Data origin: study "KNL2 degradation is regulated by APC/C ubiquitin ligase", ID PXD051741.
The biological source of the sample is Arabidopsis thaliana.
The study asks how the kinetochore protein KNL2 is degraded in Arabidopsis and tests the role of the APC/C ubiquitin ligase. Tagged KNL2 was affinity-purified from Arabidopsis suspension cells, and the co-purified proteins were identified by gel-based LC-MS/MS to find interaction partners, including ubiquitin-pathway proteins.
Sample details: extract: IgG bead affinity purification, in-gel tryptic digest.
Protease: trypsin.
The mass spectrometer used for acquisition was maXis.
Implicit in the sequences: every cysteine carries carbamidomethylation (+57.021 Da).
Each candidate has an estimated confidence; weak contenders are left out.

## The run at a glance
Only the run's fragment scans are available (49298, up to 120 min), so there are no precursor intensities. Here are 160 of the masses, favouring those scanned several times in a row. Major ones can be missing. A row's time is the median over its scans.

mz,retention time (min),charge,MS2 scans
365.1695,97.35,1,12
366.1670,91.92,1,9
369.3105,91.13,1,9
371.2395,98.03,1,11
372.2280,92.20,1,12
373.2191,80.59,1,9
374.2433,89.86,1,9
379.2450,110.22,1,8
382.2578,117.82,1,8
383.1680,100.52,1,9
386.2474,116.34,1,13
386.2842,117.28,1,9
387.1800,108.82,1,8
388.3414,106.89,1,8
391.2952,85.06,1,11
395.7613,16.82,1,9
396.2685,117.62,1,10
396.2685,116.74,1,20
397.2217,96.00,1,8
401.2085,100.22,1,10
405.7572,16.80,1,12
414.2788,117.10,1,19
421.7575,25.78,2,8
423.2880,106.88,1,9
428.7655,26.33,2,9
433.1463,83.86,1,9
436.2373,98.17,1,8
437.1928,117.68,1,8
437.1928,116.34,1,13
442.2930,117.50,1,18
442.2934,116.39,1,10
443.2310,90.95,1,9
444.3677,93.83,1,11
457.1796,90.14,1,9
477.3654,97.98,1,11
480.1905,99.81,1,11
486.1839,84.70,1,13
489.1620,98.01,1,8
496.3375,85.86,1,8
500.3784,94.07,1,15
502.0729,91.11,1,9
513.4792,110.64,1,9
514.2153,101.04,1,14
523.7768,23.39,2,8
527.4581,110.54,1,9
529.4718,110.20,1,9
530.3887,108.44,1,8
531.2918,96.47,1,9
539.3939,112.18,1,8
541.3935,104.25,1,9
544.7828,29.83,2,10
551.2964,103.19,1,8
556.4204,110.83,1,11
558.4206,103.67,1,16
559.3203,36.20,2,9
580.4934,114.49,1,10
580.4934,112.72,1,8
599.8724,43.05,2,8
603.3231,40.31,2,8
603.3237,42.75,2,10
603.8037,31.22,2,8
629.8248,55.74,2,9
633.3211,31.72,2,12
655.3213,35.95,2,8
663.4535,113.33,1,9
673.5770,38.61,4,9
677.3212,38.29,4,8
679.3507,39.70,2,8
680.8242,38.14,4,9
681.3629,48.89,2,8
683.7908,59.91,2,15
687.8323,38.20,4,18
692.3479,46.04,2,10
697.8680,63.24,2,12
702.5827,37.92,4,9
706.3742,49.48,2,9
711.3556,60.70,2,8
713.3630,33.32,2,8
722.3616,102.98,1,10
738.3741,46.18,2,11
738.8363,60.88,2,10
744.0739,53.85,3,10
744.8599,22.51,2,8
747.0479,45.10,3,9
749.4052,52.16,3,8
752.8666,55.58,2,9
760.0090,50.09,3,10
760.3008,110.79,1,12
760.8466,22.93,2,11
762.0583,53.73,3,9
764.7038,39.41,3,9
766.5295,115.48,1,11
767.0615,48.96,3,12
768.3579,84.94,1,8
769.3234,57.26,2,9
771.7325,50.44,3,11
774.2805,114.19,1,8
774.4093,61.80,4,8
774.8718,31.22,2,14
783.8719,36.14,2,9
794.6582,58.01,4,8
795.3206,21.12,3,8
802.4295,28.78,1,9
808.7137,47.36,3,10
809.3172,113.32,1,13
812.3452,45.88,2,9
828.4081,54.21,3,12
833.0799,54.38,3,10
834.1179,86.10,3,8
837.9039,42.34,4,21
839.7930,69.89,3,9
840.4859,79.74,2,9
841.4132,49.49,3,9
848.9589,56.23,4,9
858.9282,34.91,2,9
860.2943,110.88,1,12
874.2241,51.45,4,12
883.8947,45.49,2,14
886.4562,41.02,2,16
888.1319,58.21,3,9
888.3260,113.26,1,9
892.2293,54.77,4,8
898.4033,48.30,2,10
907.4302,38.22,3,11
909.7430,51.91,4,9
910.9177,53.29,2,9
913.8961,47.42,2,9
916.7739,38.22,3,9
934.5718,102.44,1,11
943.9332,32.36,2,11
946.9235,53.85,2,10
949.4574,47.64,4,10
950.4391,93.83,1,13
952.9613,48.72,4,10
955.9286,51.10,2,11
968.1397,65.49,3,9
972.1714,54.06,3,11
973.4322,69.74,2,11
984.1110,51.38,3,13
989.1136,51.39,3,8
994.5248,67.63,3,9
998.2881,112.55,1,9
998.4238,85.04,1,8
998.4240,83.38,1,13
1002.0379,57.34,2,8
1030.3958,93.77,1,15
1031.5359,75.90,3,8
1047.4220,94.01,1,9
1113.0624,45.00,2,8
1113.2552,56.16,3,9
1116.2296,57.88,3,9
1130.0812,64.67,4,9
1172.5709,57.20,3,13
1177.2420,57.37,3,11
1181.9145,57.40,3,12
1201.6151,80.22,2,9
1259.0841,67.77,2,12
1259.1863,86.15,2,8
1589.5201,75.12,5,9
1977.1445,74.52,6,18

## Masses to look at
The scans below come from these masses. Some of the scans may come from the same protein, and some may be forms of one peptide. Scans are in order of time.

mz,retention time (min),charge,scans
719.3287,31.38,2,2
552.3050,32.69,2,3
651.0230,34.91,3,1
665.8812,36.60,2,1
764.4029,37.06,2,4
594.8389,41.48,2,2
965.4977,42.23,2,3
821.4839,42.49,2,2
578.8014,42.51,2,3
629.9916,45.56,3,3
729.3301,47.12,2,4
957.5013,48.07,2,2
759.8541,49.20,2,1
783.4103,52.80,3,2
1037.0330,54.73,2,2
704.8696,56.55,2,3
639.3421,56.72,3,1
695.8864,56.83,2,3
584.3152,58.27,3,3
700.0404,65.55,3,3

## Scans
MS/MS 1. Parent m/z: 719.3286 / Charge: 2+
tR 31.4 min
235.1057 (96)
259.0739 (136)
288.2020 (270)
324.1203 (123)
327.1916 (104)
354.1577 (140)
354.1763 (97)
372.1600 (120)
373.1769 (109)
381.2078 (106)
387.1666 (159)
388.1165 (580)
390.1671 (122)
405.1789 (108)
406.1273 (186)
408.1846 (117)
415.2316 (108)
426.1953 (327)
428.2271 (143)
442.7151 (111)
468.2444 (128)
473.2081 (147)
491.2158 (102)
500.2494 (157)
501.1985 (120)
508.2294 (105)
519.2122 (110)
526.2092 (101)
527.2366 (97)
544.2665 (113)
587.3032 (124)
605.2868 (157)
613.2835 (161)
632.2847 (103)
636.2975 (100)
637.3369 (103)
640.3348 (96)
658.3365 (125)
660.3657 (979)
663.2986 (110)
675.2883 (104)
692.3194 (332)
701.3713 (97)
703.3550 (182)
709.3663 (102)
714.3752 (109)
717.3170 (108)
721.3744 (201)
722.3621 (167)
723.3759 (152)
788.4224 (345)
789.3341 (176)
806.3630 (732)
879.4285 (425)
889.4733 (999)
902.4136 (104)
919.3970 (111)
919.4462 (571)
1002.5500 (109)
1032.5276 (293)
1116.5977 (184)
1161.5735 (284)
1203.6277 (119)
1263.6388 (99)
Suggested sequence: EM(ox)ELLNSSDDIR
Assignment confidence: near certain, 99%
Protein: Elongator complex protein 1 (ELP1, Q9FNA4)
Annotated peaks: 806.36 -> y7; 388.12 -> b3-H2O; 919.45 -> y8; 692.32 -> y6; 1032.53 -> y9; 1161.57 -> y10; 288.20 -> y2; 406.13 -> b3; 789.33 -> y7-NH3; 500.25 -> y4-H2O; 605.29 -> y5; 259.07 -> b2-H2O; 390.17 -> int(M(ox)EL); 501.20 -> b4-H2O; 372.16 -> int(M(ox)EL-H2O); 519.21 -> b4; 902.41 -> y8-NH3; 675.29 -> y6-NH3; 491.22 -> a4

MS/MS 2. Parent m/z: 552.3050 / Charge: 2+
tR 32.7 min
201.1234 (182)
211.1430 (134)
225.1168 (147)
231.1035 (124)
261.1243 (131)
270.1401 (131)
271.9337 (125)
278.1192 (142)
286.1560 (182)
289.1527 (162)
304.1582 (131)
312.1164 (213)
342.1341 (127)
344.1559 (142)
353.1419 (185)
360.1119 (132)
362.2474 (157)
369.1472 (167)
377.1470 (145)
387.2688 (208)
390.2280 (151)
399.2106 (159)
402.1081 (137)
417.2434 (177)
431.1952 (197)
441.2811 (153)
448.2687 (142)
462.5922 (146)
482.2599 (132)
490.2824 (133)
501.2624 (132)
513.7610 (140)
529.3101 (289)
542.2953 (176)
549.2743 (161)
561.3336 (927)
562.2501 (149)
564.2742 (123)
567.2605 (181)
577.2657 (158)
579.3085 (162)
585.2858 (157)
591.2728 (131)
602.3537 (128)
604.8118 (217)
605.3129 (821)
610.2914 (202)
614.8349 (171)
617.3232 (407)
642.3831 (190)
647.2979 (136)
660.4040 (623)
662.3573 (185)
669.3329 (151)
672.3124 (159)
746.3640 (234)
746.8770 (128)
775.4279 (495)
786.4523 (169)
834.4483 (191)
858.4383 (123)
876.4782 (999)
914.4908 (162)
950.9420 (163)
Suggested sequence: QVTDVSSLVR
Assignment confidence: near certain, 99%
Protein: Kinesin-like protein KIN-5C (KIN5C, P82266)
Annotated peaks: 876.48 -> y8; 561.33 -> y5; 660.40 -> y6; 775.43 -> y7; 387.27 -> y3; 642.38 -> y6-H2O

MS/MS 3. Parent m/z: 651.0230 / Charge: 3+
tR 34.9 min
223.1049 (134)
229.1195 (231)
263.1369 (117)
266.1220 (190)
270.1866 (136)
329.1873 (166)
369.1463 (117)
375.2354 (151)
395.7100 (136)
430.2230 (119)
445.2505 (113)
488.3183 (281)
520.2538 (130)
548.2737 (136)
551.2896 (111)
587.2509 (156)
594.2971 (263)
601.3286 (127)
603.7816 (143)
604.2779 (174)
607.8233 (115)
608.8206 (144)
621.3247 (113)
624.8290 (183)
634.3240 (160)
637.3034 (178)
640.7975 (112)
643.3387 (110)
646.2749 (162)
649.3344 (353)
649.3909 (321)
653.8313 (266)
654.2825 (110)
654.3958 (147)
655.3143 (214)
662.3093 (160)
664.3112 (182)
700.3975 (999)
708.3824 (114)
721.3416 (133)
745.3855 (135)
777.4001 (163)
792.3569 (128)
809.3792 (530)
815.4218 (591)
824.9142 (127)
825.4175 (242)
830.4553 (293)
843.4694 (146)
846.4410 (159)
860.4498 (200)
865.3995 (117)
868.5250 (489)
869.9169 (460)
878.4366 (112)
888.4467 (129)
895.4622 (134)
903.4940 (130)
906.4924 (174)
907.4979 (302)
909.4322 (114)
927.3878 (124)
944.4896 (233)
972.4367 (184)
Suggested sequence: HQSQIITSLKDPDISIR
Assignment confidence: near certain, 99%
Protein: AP-2 complex subunit alpha-2 (ALPHAC-AD, Q8LPK4) (or a close relative)
Annotated peaks: 700.40 -> y6; 815.42 -> y7; 907.50 -> y16(2+); 488.32 -> y4; 594.30 -> b5; 266.12 -> b2; 375.24 -> y3; 843.47 -> y15(2+); 395.71 -> b7-H2O(2+); 895.46 -> b8; 878.44 -> b8-NH3

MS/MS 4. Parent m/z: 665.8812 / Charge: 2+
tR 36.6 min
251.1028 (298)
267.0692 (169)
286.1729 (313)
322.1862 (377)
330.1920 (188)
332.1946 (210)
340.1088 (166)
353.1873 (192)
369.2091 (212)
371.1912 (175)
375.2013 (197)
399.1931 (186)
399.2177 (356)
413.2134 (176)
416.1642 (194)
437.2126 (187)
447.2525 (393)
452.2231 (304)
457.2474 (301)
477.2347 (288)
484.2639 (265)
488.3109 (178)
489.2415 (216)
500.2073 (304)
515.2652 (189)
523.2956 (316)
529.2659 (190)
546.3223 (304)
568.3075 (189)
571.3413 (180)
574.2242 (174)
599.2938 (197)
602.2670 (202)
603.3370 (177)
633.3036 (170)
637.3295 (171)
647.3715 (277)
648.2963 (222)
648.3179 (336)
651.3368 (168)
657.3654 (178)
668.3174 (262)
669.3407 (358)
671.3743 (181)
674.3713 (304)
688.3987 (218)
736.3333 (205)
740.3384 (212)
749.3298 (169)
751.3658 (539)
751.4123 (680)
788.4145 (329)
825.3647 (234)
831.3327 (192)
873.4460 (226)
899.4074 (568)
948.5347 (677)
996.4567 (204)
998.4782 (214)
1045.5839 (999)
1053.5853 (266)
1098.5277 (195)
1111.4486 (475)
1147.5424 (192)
Suggested sequence: TALPSTITVNVSK
Assignment confidence: very likely, 90%
Protein: Ubiquitin carboxyl-terminal hydrolase 5 (UBP5, O22207)
Annotated peaks: 1045.58 -> y10; 948.53 -> y9; 447.25 -> y4; 523.30 -> y10(2+); 286.17 -> b3; 546.32 -> y5; 647.37 -> y6; 657.37 -> parent-NH3(2+)

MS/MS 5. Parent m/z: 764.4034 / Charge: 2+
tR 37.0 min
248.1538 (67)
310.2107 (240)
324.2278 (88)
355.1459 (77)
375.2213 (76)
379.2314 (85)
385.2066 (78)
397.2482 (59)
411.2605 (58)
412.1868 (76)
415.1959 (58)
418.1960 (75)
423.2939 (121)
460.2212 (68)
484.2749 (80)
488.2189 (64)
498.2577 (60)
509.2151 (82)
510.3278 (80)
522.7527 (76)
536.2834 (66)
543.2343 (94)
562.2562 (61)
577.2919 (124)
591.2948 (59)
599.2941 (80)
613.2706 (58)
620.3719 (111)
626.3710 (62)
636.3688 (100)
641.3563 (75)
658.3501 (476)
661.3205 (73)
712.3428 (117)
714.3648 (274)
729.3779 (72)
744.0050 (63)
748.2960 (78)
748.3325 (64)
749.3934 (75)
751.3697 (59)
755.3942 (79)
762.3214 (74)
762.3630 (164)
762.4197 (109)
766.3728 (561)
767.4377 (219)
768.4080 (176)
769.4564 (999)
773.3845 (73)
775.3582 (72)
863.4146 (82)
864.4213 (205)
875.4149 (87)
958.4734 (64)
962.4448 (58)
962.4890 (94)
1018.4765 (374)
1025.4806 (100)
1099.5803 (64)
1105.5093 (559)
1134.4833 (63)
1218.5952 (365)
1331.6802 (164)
Suggested sequence: VPILSGSTDPESVAR
Assignment confidence: very likely, 90%
Protein: AP-2 complex subunit alpha-2 (ALPHAC-AD, Q8LPK4) (or a close relative)
Annotated peaks: 1105.51 -> y11; 658.35 -> y6; 1018.48 -> y10; 1218.60 -> y12; 310.21 -> b3; 1331.68 -> y13; 423.29 -> b4; 636.37 -> b7-H2O; 324.23 -> int(PIL); 510.33 -> b5; 755.39 -> parent-H2O(2+); 773.38 -> y7; 411.26 -> int(PILS)

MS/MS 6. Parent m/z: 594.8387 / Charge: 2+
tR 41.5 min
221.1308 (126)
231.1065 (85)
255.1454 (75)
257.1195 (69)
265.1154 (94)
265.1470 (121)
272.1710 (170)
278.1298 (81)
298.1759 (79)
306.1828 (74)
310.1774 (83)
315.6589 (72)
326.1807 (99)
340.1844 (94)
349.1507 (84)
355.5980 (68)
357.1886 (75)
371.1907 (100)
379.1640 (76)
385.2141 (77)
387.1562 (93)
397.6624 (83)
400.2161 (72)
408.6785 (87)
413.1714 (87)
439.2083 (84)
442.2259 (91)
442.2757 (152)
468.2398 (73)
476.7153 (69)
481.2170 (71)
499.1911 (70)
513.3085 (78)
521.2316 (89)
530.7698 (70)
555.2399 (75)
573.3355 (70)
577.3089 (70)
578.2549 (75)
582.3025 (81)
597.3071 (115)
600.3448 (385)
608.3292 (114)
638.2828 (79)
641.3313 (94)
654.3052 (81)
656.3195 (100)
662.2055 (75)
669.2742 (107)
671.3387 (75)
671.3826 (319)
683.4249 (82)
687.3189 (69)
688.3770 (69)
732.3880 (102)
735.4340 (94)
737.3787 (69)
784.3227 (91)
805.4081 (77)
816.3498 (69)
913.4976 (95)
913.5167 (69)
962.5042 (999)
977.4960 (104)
Suggested sequence: ILSGFASAGLPR
Assignment confidence: near certain, 99%
Protein: Transcription factor GTE4 (GTE4, Q9LNC4)
Annotated peaks: 962.50 -> y10; 600.34 -> y6; 671.38 -> y7; 272.17 -> y2; 442.28 -> y4; 513.31 -> y5; 255.15 -> y2-NH3

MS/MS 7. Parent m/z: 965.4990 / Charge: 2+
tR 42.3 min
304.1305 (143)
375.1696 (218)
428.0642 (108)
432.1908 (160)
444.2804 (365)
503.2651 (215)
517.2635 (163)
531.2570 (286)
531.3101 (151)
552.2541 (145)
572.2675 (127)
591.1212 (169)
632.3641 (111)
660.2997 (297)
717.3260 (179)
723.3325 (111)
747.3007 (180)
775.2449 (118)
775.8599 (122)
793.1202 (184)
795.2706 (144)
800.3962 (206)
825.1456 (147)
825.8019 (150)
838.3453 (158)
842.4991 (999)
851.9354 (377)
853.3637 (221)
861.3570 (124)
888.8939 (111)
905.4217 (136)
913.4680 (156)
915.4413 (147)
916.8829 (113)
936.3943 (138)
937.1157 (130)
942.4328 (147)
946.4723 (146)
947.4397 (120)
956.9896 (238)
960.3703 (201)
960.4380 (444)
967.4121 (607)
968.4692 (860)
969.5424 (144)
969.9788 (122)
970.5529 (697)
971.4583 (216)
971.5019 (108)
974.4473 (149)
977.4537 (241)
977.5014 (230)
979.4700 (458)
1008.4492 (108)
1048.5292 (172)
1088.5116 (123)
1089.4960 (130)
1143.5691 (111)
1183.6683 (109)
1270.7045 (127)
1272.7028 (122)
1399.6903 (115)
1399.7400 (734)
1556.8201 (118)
Suggested sequence: NIM(ox)GVESNVQPLTSPLSK
Assignment confidence: near certain, 99%
Protein: Similarity to transcription regulator (Q9FK48)
Annotated peaks: 842.50 -> y8; 1399.74 -> y13; 970.55 -> y9; 960.44 -> b9; 851.94 -> y16(2+); 444.28 -> y4; 660.30 -> b6; 531.26 -> b5; 956.99 -> parent-NH3(2+); 375.17 -> b3; 503.27 -> a5; 432.19 -> b4; 531.31 -> y5; 942.43 -> b9-H2O; 304.13 -> int(M(ox)GV); 1270.70 -> y12; 1088.51 -> b10; 1399.69 -> b13; 632.36 -> y6; 1183.67 -> y11

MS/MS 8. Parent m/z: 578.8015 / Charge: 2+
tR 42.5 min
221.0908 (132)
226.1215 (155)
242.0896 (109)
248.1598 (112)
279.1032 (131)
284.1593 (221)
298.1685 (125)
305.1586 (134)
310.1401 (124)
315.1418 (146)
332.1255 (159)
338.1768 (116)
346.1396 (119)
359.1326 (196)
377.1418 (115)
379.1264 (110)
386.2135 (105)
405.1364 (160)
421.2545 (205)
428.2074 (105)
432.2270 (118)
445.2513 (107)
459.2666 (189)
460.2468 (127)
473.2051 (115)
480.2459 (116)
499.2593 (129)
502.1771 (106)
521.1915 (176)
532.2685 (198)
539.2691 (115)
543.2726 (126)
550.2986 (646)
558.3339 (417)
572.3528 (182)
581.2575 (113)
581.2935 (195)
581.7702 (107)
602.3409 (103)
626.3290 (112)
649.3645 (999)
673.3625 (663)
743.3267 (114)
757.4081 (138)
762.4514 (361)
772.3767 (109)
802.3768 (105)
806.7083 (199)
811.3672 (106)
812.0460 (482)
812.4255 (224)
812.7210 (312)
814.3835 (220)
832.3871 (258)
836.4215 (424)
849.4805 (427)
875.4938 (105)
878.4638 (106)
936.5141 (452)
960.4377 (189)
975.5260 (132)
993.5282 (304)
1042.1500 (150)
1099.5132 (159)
Suggested sequence: YGSSIVEVFR
Assignment confidence: near certain, 99%
Protein: Protein unc-13 homolog (PATROL1, Q8RX56)
Annotated peaks: 649.36 -> y5; 550.30 -> y4; 936.51 -> y8; 849.48 -> y7; 762.45 -> y6; 993.53 -> y9; 421.25 -> y3; 305.16 -> y2-NH3; 221.09 -> b2; 975.53 -> y9-H2O; 460.25 -> y8-NH3(2+); 377.14 -> b4-H2O

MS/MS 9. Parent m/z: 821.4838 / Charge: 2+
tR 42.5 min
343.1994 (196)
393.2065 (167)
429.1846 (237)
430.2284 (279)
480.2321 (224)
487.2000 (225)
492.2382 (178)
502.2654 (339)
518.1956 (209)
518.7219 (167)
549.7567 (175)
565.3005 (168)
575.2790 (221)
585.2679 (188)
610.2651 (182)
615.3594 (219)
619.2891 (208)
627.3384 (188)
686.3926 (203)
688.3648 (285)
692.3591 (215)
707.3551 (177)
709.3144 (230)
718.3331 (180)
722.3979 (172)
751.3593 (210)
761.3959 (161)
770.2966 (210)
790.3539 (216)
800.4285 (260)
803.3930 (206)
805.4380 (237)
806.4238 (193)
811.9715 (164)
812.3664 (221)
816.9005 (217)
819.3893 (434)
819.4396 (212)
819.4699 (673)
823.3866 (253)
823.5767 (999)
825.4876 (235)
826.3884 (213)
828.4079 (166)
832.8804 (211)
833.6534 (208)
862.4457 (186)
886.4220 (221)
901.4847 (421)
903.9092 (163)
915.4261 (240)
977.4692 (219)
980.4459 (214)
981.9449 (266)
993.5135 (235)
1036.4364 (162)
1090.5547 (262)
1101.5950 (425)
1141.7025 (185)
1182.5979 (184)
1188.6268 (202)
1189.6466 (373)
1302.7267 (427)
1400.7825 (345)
Suggested sequence: KLVLSSITNALAQQR
Assignment confidence: near certain, 99%
Protein: Elongator complex protein 1 (ELP1, Q9FNA4)
Annotated peaks: 1101.60 -> y10; 901.48 -> y8; 1400.78 -> y13; 502.27 -> y4; 800.43 -> y7; 615.36 -> y5; 686.39 -> y6; 1188.63 -> y11

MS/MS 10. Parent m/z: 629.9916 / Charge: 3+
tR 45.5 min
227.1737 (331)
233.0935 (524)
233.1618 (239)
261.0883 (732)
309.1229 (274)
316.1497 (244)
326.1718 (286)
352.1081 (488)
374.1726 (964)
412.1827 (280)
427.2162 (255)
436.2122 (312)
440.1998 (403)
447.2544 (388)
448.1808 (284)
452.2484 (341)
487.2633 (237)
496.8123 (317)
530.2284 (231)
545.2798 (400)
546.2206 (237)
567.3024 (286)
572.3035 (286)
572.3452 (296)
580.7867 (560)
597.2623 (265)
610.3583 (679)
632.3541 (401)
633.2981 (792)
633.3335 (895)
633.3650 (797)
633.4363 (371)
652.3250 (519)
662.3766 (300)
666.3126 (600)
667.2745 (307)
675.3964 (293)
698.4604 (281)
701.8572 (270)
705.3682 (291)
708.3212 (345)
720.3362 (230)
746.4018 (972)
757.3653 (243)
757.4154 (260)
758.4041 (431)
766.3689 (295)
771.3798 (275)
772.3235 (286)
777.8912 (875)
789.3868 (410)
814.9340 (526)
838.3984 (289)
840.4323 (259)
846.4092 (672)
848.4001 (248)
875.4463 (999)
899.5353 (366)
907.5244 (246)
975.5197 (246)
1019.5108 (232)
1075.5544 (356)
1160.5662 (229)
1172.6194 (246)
Suggested sequence: MELLLQQSVGHAESAFK
Assignment confidence: near certain, 99%
Protein: Kinesin-like protein KIN-5C (KIN5C, P82266)
Annotated peaks: 374.17 -> b3; 261.09 -> b2; 846.41 -> y8; 580.79 -> y11(2+); 233.09 -> a2; 652.33 -> y6; 789.39 -> y7; 452.25 -> y4; 771.38 -> y7-H2O; 1160.57 -> y11

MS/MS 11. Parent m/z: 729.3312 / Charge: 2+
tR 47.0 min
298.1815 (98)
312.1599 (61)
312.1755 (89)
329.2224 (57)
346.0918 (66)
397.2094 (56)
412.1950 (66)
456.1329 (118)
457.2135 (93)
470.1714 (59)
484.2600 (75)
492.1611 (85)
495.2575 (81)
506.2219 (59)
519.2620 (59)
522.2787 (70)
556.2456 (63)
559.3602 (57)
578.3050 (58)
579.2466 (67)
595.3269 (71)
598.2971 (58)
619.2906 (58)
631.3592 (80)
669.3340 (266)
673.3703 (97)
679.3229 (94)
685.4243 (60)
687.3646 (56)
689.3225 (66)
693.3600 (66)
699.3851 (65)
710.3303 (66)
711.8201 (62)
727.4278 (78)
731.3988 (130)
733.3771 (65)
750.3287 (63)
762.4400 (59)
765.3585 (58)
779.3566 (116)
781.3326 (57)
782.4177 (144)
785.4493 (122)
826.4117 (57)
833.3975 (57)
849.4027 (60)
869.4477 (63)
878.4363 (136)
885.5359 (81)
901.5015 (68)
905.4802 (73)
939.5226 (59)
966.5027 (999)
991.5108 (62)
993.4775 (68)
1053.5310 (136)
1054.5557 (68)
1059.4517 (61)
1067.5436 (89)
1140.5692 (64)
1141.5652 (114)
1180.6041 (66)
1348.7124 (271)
Suggested sequence: SDDSSPSIAFFER
Assignment confidence: near certain, 99%
Protein: Elongator complex protein 1 (ELP1, Q9FNA4)
Annotated peaks: 966.50 -> y8; 669.33 -> y5; 782.42 -> y6; 1053.53 -> y9; 492.16 -> b5; 1140.57 -> y10; 869.45 -> y7; 598.30 -> y4; 619.29 -> y11-H2O(2+)

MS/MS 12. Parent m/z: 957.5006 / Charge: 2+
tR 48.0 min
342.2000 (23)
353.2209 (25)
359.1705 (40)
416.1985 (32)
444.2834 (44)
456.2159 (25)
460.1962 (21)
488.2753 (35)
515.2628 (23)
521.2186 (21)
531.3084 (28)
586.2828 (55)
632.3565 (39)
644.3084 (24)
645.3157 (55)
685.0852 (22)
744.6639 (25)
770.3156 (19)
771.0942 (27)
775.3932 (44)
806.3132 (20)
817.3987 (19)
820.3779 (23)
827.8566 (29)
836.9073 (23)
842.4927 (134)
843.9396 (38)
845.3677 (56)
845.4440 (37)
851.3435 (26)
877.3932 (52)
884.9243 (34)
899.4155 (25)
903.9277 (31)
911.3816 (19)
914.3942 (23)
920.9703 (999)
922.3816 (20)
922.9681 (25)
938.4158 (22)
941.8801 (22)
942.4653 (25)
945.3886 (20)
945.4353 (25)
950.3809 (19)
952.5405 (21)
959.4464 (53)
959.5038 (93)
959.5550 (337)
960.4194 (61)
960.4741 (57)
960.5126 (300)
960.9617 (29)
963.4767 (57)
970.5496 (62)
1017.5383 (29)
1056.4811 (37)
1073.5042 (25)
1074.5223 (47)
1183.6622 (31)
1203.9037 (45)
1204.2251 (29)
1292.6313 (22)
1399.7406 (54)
Relative to scan 7, this peptide measures about 16.00 Da lighter. The peaks in common include that scan's y4, y5, y6, y8, y9, y11 and y13. Shifted by that mass, divided by the ion's charge: that scan's b3 to 359.17, b4 to 416.20, b5 to 515.26, b6 to 644.31, y16(2+) to 843.94.
Suggested sequence: NIMGVESNVQPLTSPLSK
Assignment confidence: near certain, 99%
Protein: Similarity to transcription regulator (Q9FK48)
Annotated peaks: 842.49 -> y8; 970.55 -> y9; 845.37 -> b8; 1399.74 -> y13; 444.28 -> y4; 359.17 -> b3; 632.36 -> y6; 843.94 -> y16(2+); 416.20 -> b4; 1183.66 -> y11; 531.31 -> y5; 644.31 -> b6; 515.26 -> b5; 952.54 -> y9-H2O

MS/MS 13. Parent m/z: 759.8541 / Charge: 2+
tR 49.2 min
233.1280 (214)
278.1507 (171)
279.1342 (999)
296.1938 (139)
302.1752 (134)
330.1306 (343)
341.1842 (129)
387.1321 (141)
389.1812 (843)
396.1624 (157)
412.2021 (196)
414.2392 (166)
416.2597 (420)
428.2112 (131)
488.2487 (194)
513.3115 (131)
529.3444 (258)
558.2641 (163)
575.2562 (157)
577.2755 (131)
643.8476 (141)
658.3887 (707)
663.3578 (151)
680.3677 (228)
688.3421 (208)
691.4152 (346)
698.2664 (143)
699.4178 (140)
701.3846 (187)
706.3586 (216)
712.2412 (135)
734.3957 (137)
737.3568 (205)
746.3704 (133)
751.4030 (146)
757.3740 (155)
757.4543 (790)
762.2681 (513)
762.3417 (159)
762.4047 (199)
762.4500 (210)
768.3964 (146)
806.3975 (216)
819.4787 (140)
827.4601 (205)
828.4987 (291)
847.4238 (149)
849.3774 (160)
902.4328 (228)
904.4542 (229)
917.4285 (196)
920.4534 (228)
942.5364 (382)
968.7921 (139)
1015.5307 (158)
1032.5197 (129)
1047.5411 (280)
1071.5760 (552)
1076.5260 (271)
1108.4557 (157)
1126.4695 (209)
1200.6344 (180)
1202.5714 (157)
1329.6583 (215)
Suggested sequence: (ac)-M(ox)EEENAVEILQR
Assignment confidence: near certain, 99%
Protein: Protein unc-13 homolog (PATROL1, Q8RX56)
Annotated peaks: 757.45 -> y6; 658.39 -> y5; 1071.58 -> y9; 762.27 -> b6; 416.26 -> y3; 942.54 -> y8; 828.50 -> y7; 529.34 -> y4; 1329.66 -> y11; 1200.63 -> y10; 698.27 -> b6-CH4SO

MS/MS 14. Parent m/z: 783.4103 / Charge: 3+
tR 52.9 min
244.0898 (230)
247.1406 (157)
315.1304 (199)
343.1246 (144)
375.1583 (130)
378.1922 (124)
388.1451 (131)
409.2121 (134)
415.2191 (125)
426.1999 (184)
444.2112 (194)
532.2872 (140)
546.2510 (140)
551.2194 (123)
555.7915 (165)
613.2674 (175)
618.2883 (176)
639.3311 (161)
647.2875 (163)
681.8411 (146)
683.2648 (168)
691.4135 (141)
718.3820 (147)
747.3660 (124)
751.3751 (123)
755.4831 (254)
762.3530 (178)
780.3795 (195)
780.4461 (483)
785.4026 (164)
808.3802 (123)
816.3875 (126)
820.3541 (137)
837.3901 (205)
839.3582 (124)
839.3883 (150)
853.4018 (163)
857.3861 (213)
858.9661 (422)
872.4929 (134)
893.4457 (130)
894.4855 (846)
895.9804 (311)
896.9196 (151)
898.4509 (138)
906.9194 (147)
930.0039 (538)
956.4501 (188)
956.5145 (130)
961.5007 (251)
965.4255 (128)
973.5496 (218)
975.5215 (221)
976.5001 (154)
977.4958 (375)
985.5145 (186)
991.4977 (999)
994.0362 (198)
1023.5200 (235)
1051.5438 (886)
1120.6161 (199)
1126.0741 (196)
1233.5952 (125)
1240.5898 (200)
Suggested sequence: VFDQAATQEEVFLDTRPLIR
Assignment confidence: very likely, 90%
Protein: Kinesin-like protein KIN-14J (KIN14J, B3H6Z8)
Annotated peaks: 1051.54 -> y18(2+); 894.49 -> y15(2+); 930.00 -> y16(2+); 858.97 -> y14(2+); 755.48 -> y6; 315.13 -> int(DQA); 994.04 -> y17(2+); 985.51 -> y17-NH3(2+); 247.14 -> b2
Apparently also in the isolation window: LAEEFTNLLHTFK, 2+, precursor 781.91. Ions: 532.29 -> y4; 872.49 -> y7; 973.55 -> y8; 1120.62 -> y9

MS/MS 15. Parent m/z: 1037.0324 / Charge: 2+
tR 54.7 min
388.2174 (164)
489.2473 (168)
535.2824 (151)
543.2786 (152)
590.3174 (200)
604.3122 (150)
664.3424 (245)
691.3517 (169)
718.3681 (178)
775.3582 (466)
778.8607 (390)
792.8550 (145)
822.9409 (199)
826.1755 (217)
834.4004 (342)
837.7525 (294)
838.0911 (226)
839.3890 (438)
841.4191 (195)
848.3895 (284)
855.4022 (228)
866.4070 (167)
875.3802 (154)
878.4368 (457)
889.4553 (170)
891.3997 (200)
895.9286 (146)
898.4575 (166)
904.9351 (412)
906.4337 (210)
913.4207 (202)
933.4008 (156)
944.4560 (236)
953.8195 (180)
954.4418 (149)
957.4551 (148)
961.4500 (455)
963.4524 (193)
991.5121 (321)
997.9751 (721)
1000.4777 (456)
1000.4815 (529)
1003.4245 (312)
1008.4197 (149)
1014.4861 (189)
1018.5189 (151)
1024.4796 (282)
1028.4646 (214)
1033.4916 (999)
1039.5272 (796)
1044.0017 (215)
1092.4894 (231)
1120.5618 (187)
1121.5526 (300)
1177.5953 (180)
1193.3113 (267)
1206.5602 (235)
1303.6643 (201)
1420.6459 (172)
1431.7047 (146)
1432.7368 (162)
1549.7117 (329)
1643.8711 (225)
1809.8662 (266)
Suggested sequence: SENVLVQQACILQSNLEK
Assignment confidence: very likely, 90%
Protein: Kinesin-like protein KIN-5C (KIN5C, P82266)
Annotated peaks: 1643.87 -> y14; 1303.66 -> y11; 590.32 -> y5; 718.37 -> y6; 898.46 -> b8; 543.28 -> b5; 1431.70 -> y12

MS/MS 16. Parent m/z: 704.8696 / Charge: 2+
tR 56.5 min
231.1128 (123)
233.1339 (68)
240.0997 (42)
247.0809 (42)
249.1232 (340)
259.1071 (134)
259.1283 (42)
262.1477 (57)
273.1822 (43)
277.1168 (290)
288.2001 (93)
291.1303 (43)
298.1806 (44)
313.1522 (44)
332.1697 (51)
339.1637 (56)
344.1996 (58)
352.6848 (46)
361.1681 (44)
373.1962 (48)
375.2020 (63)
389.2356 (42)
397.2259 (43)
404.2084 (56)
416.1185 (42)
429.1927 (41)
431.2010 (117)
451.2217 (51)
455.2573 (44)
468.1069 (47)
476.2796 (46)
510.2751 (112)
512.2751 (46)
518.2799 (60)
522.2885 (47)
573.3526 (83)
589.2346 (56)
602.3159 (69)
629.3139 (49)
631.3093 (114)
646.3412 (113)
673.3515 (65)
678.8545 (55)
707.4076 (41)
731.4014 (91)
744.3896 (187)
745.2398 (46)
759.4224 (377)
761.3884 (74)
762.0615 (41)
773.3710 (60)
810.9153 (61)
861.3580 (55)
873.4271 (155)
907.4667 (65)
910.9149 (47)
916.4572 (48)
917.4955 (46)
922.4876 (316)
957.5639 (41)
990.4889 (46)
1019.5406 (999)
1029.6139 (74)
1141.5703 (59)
Suggested sequence: EFLPYLQELEK
Assignment confidence: near certain, 99%
Protein: Elongator complex protein 1 (ELP1, Q9FNA4)
Annotated peaks: 1019.54 -> y8; 759.42 -> y6; 249.12 -> a2; 922.49 -> y7; 277.12 -> b2; 744.39 -> int(PYLQEL); 259.11 -> b2-H2O; 631.31 -> int(PYLQE); 646.34 -> y5; 510.28 -> y8(2+); 518.28 -> y4; 629.31 -> y5-NH3; 259.13 -> y2-NH3; 389.24 -> y3

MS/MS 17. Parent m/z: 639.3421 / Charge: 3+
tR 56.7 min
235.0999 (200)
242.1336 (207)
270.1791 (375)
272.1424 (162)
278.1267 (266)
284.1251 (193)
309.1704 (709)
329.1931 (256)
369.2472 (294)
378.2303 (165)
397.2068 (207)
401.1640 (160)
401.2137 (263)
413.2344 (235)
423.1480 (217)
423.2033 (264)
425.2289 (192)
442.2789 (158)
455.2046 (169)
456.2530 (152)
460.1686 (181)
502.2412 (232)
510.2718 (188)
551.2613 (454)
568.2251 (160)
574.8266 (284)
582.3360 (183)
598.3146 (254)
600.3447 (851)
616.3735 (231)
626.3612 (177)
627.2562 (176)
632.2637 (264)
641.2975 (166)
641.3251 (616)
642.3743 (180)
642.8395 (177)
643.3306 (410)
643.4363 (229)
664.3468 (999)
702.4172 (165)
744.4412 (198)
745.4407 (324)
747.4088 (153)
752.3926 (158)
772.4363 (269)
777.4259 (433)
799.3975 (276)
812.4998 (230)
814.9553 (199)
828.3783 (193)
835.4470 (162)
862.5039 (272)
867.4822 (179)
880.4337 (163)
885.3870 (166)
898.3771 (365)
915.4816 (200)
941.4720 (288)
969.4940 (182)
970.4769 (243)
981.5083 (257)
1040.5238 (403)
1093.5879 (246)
Suggested sequence: VIGVLN(deam)GDEAAVILQTM(ox)R
Assignment confidence: likely, 80%
Protein: Elongator complex protein 1 (ELP1, Q9FNA4), if the peptide is right
Annotated peaks: 664.35 -> y5; 600.34 -> y5-CH4SO; 551.26 -> y4; 777.43 -> y6; 1040.52 -> b11; 270.18 -> b3; 369.25 -> b4; 423.20 -> y3; 812.50 -> y7-CH4SO; 969.49 -> b10; 880.43 -> b9-H2O; 401.16 -> int(LN(deam)GD); 752.39 -> b8-NH3

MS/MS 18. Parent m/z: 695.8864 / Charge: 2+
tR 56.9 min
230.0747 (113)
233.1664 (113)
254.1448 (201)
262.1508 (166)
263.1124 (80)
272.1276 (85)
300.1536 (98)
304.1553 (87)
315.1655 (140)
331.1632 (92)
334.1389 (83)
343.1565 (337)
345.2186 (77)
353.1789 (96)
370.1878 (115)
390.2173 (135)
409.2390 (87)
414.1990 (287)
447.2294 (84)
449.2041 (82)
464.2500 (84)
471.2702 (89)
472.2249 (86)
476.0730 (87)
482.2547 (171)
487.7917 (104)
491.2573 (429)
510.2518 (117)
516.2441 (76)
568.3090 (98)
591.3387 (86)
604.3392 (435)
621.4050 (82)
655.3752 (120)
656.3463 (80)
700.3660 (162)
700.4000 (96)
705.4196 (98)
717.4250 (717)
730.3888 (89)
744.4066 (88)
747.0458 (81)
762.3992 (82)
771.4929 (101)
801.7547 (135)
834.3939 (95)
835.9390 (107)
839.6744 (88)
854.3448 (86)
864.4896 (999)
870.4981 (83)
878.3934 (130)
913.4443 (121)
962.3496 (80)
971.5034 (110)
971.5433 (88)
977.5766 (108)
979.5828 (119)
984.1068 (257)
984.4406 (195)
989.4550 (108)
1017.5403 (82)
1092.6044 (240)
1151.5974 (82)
Suggested sequence: ALNDLFLLTQSR
Assignment confidence: near certain, 99%
Protein: Kinesin-like protein KIN-14J (KIN14J, B3H6Z8)
Annotated peaks: 864.49 -> y7; 717.43 -> y6; 604.34 -> y5; 491.26 -> y4; 414.20 -> b4; 1092.60 -> y9; 262.15 -> y2; 510.25 -> b5-NH3; 977.58 -> y8; 700.40 -> y6-NH3; 656.35 -> b6-H2O

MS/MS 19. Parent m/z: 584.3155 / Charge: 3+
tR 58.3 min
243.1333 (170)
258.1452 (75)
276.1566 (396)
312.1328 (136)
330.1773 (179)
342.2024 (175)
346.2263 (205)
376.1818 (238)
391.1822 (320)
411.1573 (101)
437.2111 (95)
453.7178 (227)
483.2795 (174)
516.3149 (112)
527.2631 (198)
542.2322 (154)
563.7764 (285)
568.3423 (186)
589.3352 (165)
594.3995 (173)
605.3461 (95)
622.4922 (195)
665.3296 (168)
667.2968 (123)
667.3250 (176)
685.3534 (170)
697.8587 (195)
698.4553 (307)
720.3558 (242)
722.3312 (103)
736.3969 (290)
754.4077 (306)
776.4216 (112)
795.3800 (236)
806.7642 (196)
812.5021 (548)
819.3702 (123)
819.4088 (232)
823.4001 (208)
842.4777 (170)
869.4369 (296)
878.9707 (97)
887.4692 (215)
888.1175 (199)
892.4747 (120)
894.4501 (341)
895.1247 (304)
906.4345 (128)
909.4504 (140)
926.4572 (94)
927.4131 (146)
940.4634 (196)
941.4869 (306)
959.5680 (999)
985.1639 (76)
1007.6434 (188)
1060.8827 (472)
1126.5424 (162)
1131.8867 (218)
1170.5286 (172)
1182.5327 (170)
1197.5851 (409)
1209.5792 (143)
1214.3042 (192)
Suggested sequence: LVVLEAWADHLIDEK
Assignment confidence: near certain, 99%
Protein: Elongator complex protein 1 (ELP1, Q9FNA4)
Annotated peaks: 1197.59 -> y10; 276.16 -> y2; 391.18 -> y3; 754.41 -> y6; 869.44 -> y7; 736.40 -> y6-H2O; 563.78 -> y9(2+); 720.36 -> y12(2+); 940.46 -> y8; 342.20 -> int(VLE); 1126.54 -> y9; 437.21 -> int(ADHL); 258.15 -> y2-H2O

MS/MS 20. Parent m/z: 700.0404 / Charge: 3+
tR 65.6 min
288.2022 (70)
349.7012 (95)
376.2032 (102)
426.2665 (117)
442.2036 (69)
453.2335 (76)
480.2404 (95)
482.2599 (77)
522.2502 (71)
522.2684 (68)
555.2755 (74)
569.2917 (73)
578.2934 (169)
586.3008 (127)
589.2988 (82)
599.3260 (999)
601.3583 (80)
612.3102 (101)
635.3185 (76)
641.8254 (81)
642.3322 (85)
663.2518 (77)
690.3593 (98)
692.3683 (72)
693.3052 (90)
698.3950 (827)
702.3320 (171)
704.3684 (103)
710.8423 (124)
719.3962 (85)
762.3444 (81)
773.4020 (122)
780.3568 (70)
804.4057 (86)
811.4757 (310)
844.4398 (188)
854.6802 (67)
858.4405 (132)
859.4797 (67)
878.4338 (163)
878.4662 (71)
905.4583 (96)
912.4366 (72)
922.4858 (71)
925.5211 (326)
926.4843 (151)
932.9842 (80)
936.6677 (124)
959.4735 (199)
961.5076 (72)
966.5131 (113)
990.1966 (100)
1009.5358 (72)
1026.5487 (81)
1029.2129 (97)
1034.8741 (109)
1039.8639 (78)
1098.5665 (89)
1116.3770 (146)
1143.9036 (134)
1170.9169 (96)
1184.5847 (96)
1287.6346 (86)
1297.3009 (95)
Suggested sequence: SDTDKLIADLTNLVSSHIR
Assignment confidence: near certain, 99%
Protein: Kinesin-like protein KIN-5C (KIN5C, P82266)
Annotated peaks: 599.33 -> y5; 698.40 -> y6; 925.52 -> y8; 811.48 -> y7; 959.47 -> b9; 844.44 -> b8; 578.29 -> b11-H2O(2+); 773.40 -> b7; 349.70 -> y6(2+); 480.24 -> b9(2+); 1287.63 -> b12; 635.32 -> b12-H2O(2+); 1009.54 -> y9-NH3; 288.20 -> y2

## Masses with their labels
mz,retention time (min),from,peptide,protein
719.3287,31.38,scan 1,EM(ox)ELLNSSDDIR,ELP1
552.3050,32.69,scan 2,QVTDVSSLVR,KIN5C
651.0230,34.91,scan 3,HQSQIITSLKDPDISIR,ALPHAC-AD (or a close relative)
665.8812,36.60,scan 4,TALPSTITVNVSK,UBP5
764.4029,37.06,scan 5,VPILSGSTDPESVAR,ALPHAC-AD (or a close relative)
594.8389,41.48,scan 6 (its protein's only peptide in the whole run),ILSGFASAGLPR,GTE4 (rests on one peptide)
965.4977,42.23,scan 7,NIM(ox)GVESNVQPLTSPLSK,Similarity to transcription regulator (Q9FK48)
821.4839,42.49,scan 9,KLVLSSITNALAQQR,ELP1
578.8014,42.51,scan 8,YGSSIVEVFR,PATROL1
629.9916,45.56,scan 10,MELLLQQSVGHAESAFK,KIN5C
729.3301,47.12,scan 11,SDDSSPSIAFFER,ELP1
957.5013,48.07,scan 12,NIMGVESNVQPLTSPLSK,Similarity to transcription regulator (Q9FK48)
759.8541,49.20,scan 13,(ac)-M(ox)EEENAVEILQR,PATROL1
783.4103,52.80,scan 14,VFDQAATQEEVFLDTRPLIR,KIN14J
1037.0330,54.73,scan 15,SENVLVQQACILQSNLEK,KIN5C
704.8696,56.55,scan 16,EFLPYLQELEK,ELP1
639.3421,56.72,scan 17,VIGVLN(deam)GDEAAVILQTM(ox)R (uncertain),"ELP1, if the peptide is right"
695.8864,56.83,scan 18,ALNDLFLLTQSR,KIN14J
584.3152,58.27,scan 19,LVVLEAWADHLIDEK,ELP1
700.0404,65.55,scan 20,SDTDKLIADLTNLVSSHIR,KIN5C

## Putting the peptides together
- Scans 1, 9, 11, 16 and 19: 5 peptides of Elongator complex protein 1 (ELP1, Q9FNA4). These scans cover residues 245-257, 708-722, 855-866, 915-925 and 985-999 of its 1319 residues. Scan 17 may belong here too.
- Scans 2, 10, 15 and 20: 4 peptides of Kinesin-like protein KIN-5C (KIN5C, P82266). These scans cover residues 495-512, 731-749, 816-832 and 848-857 of its 1009 residues.
- Scans 3 and 5: 2 peptides of AP-2 complex subunit alpha-2 (ALPHAC-AD, Q8LPK4). These scans cover residues 359-375 and 646-660 of its 1013 residues. Each could also come from a close relative.
- Scans 8 and 13: 2 peptides of Protein unc-13 homolog (PATROL1, Q8RX56). These scans cover residues 1-12 and 742-751 of its 1101 residues.
- Scans 14 and 18: 2 peptides of Kinesin-like protein KIN-14J (KIN14J, B3H6Z8). These scans cover residues 523-542 and 583-594 of its 1071 residues.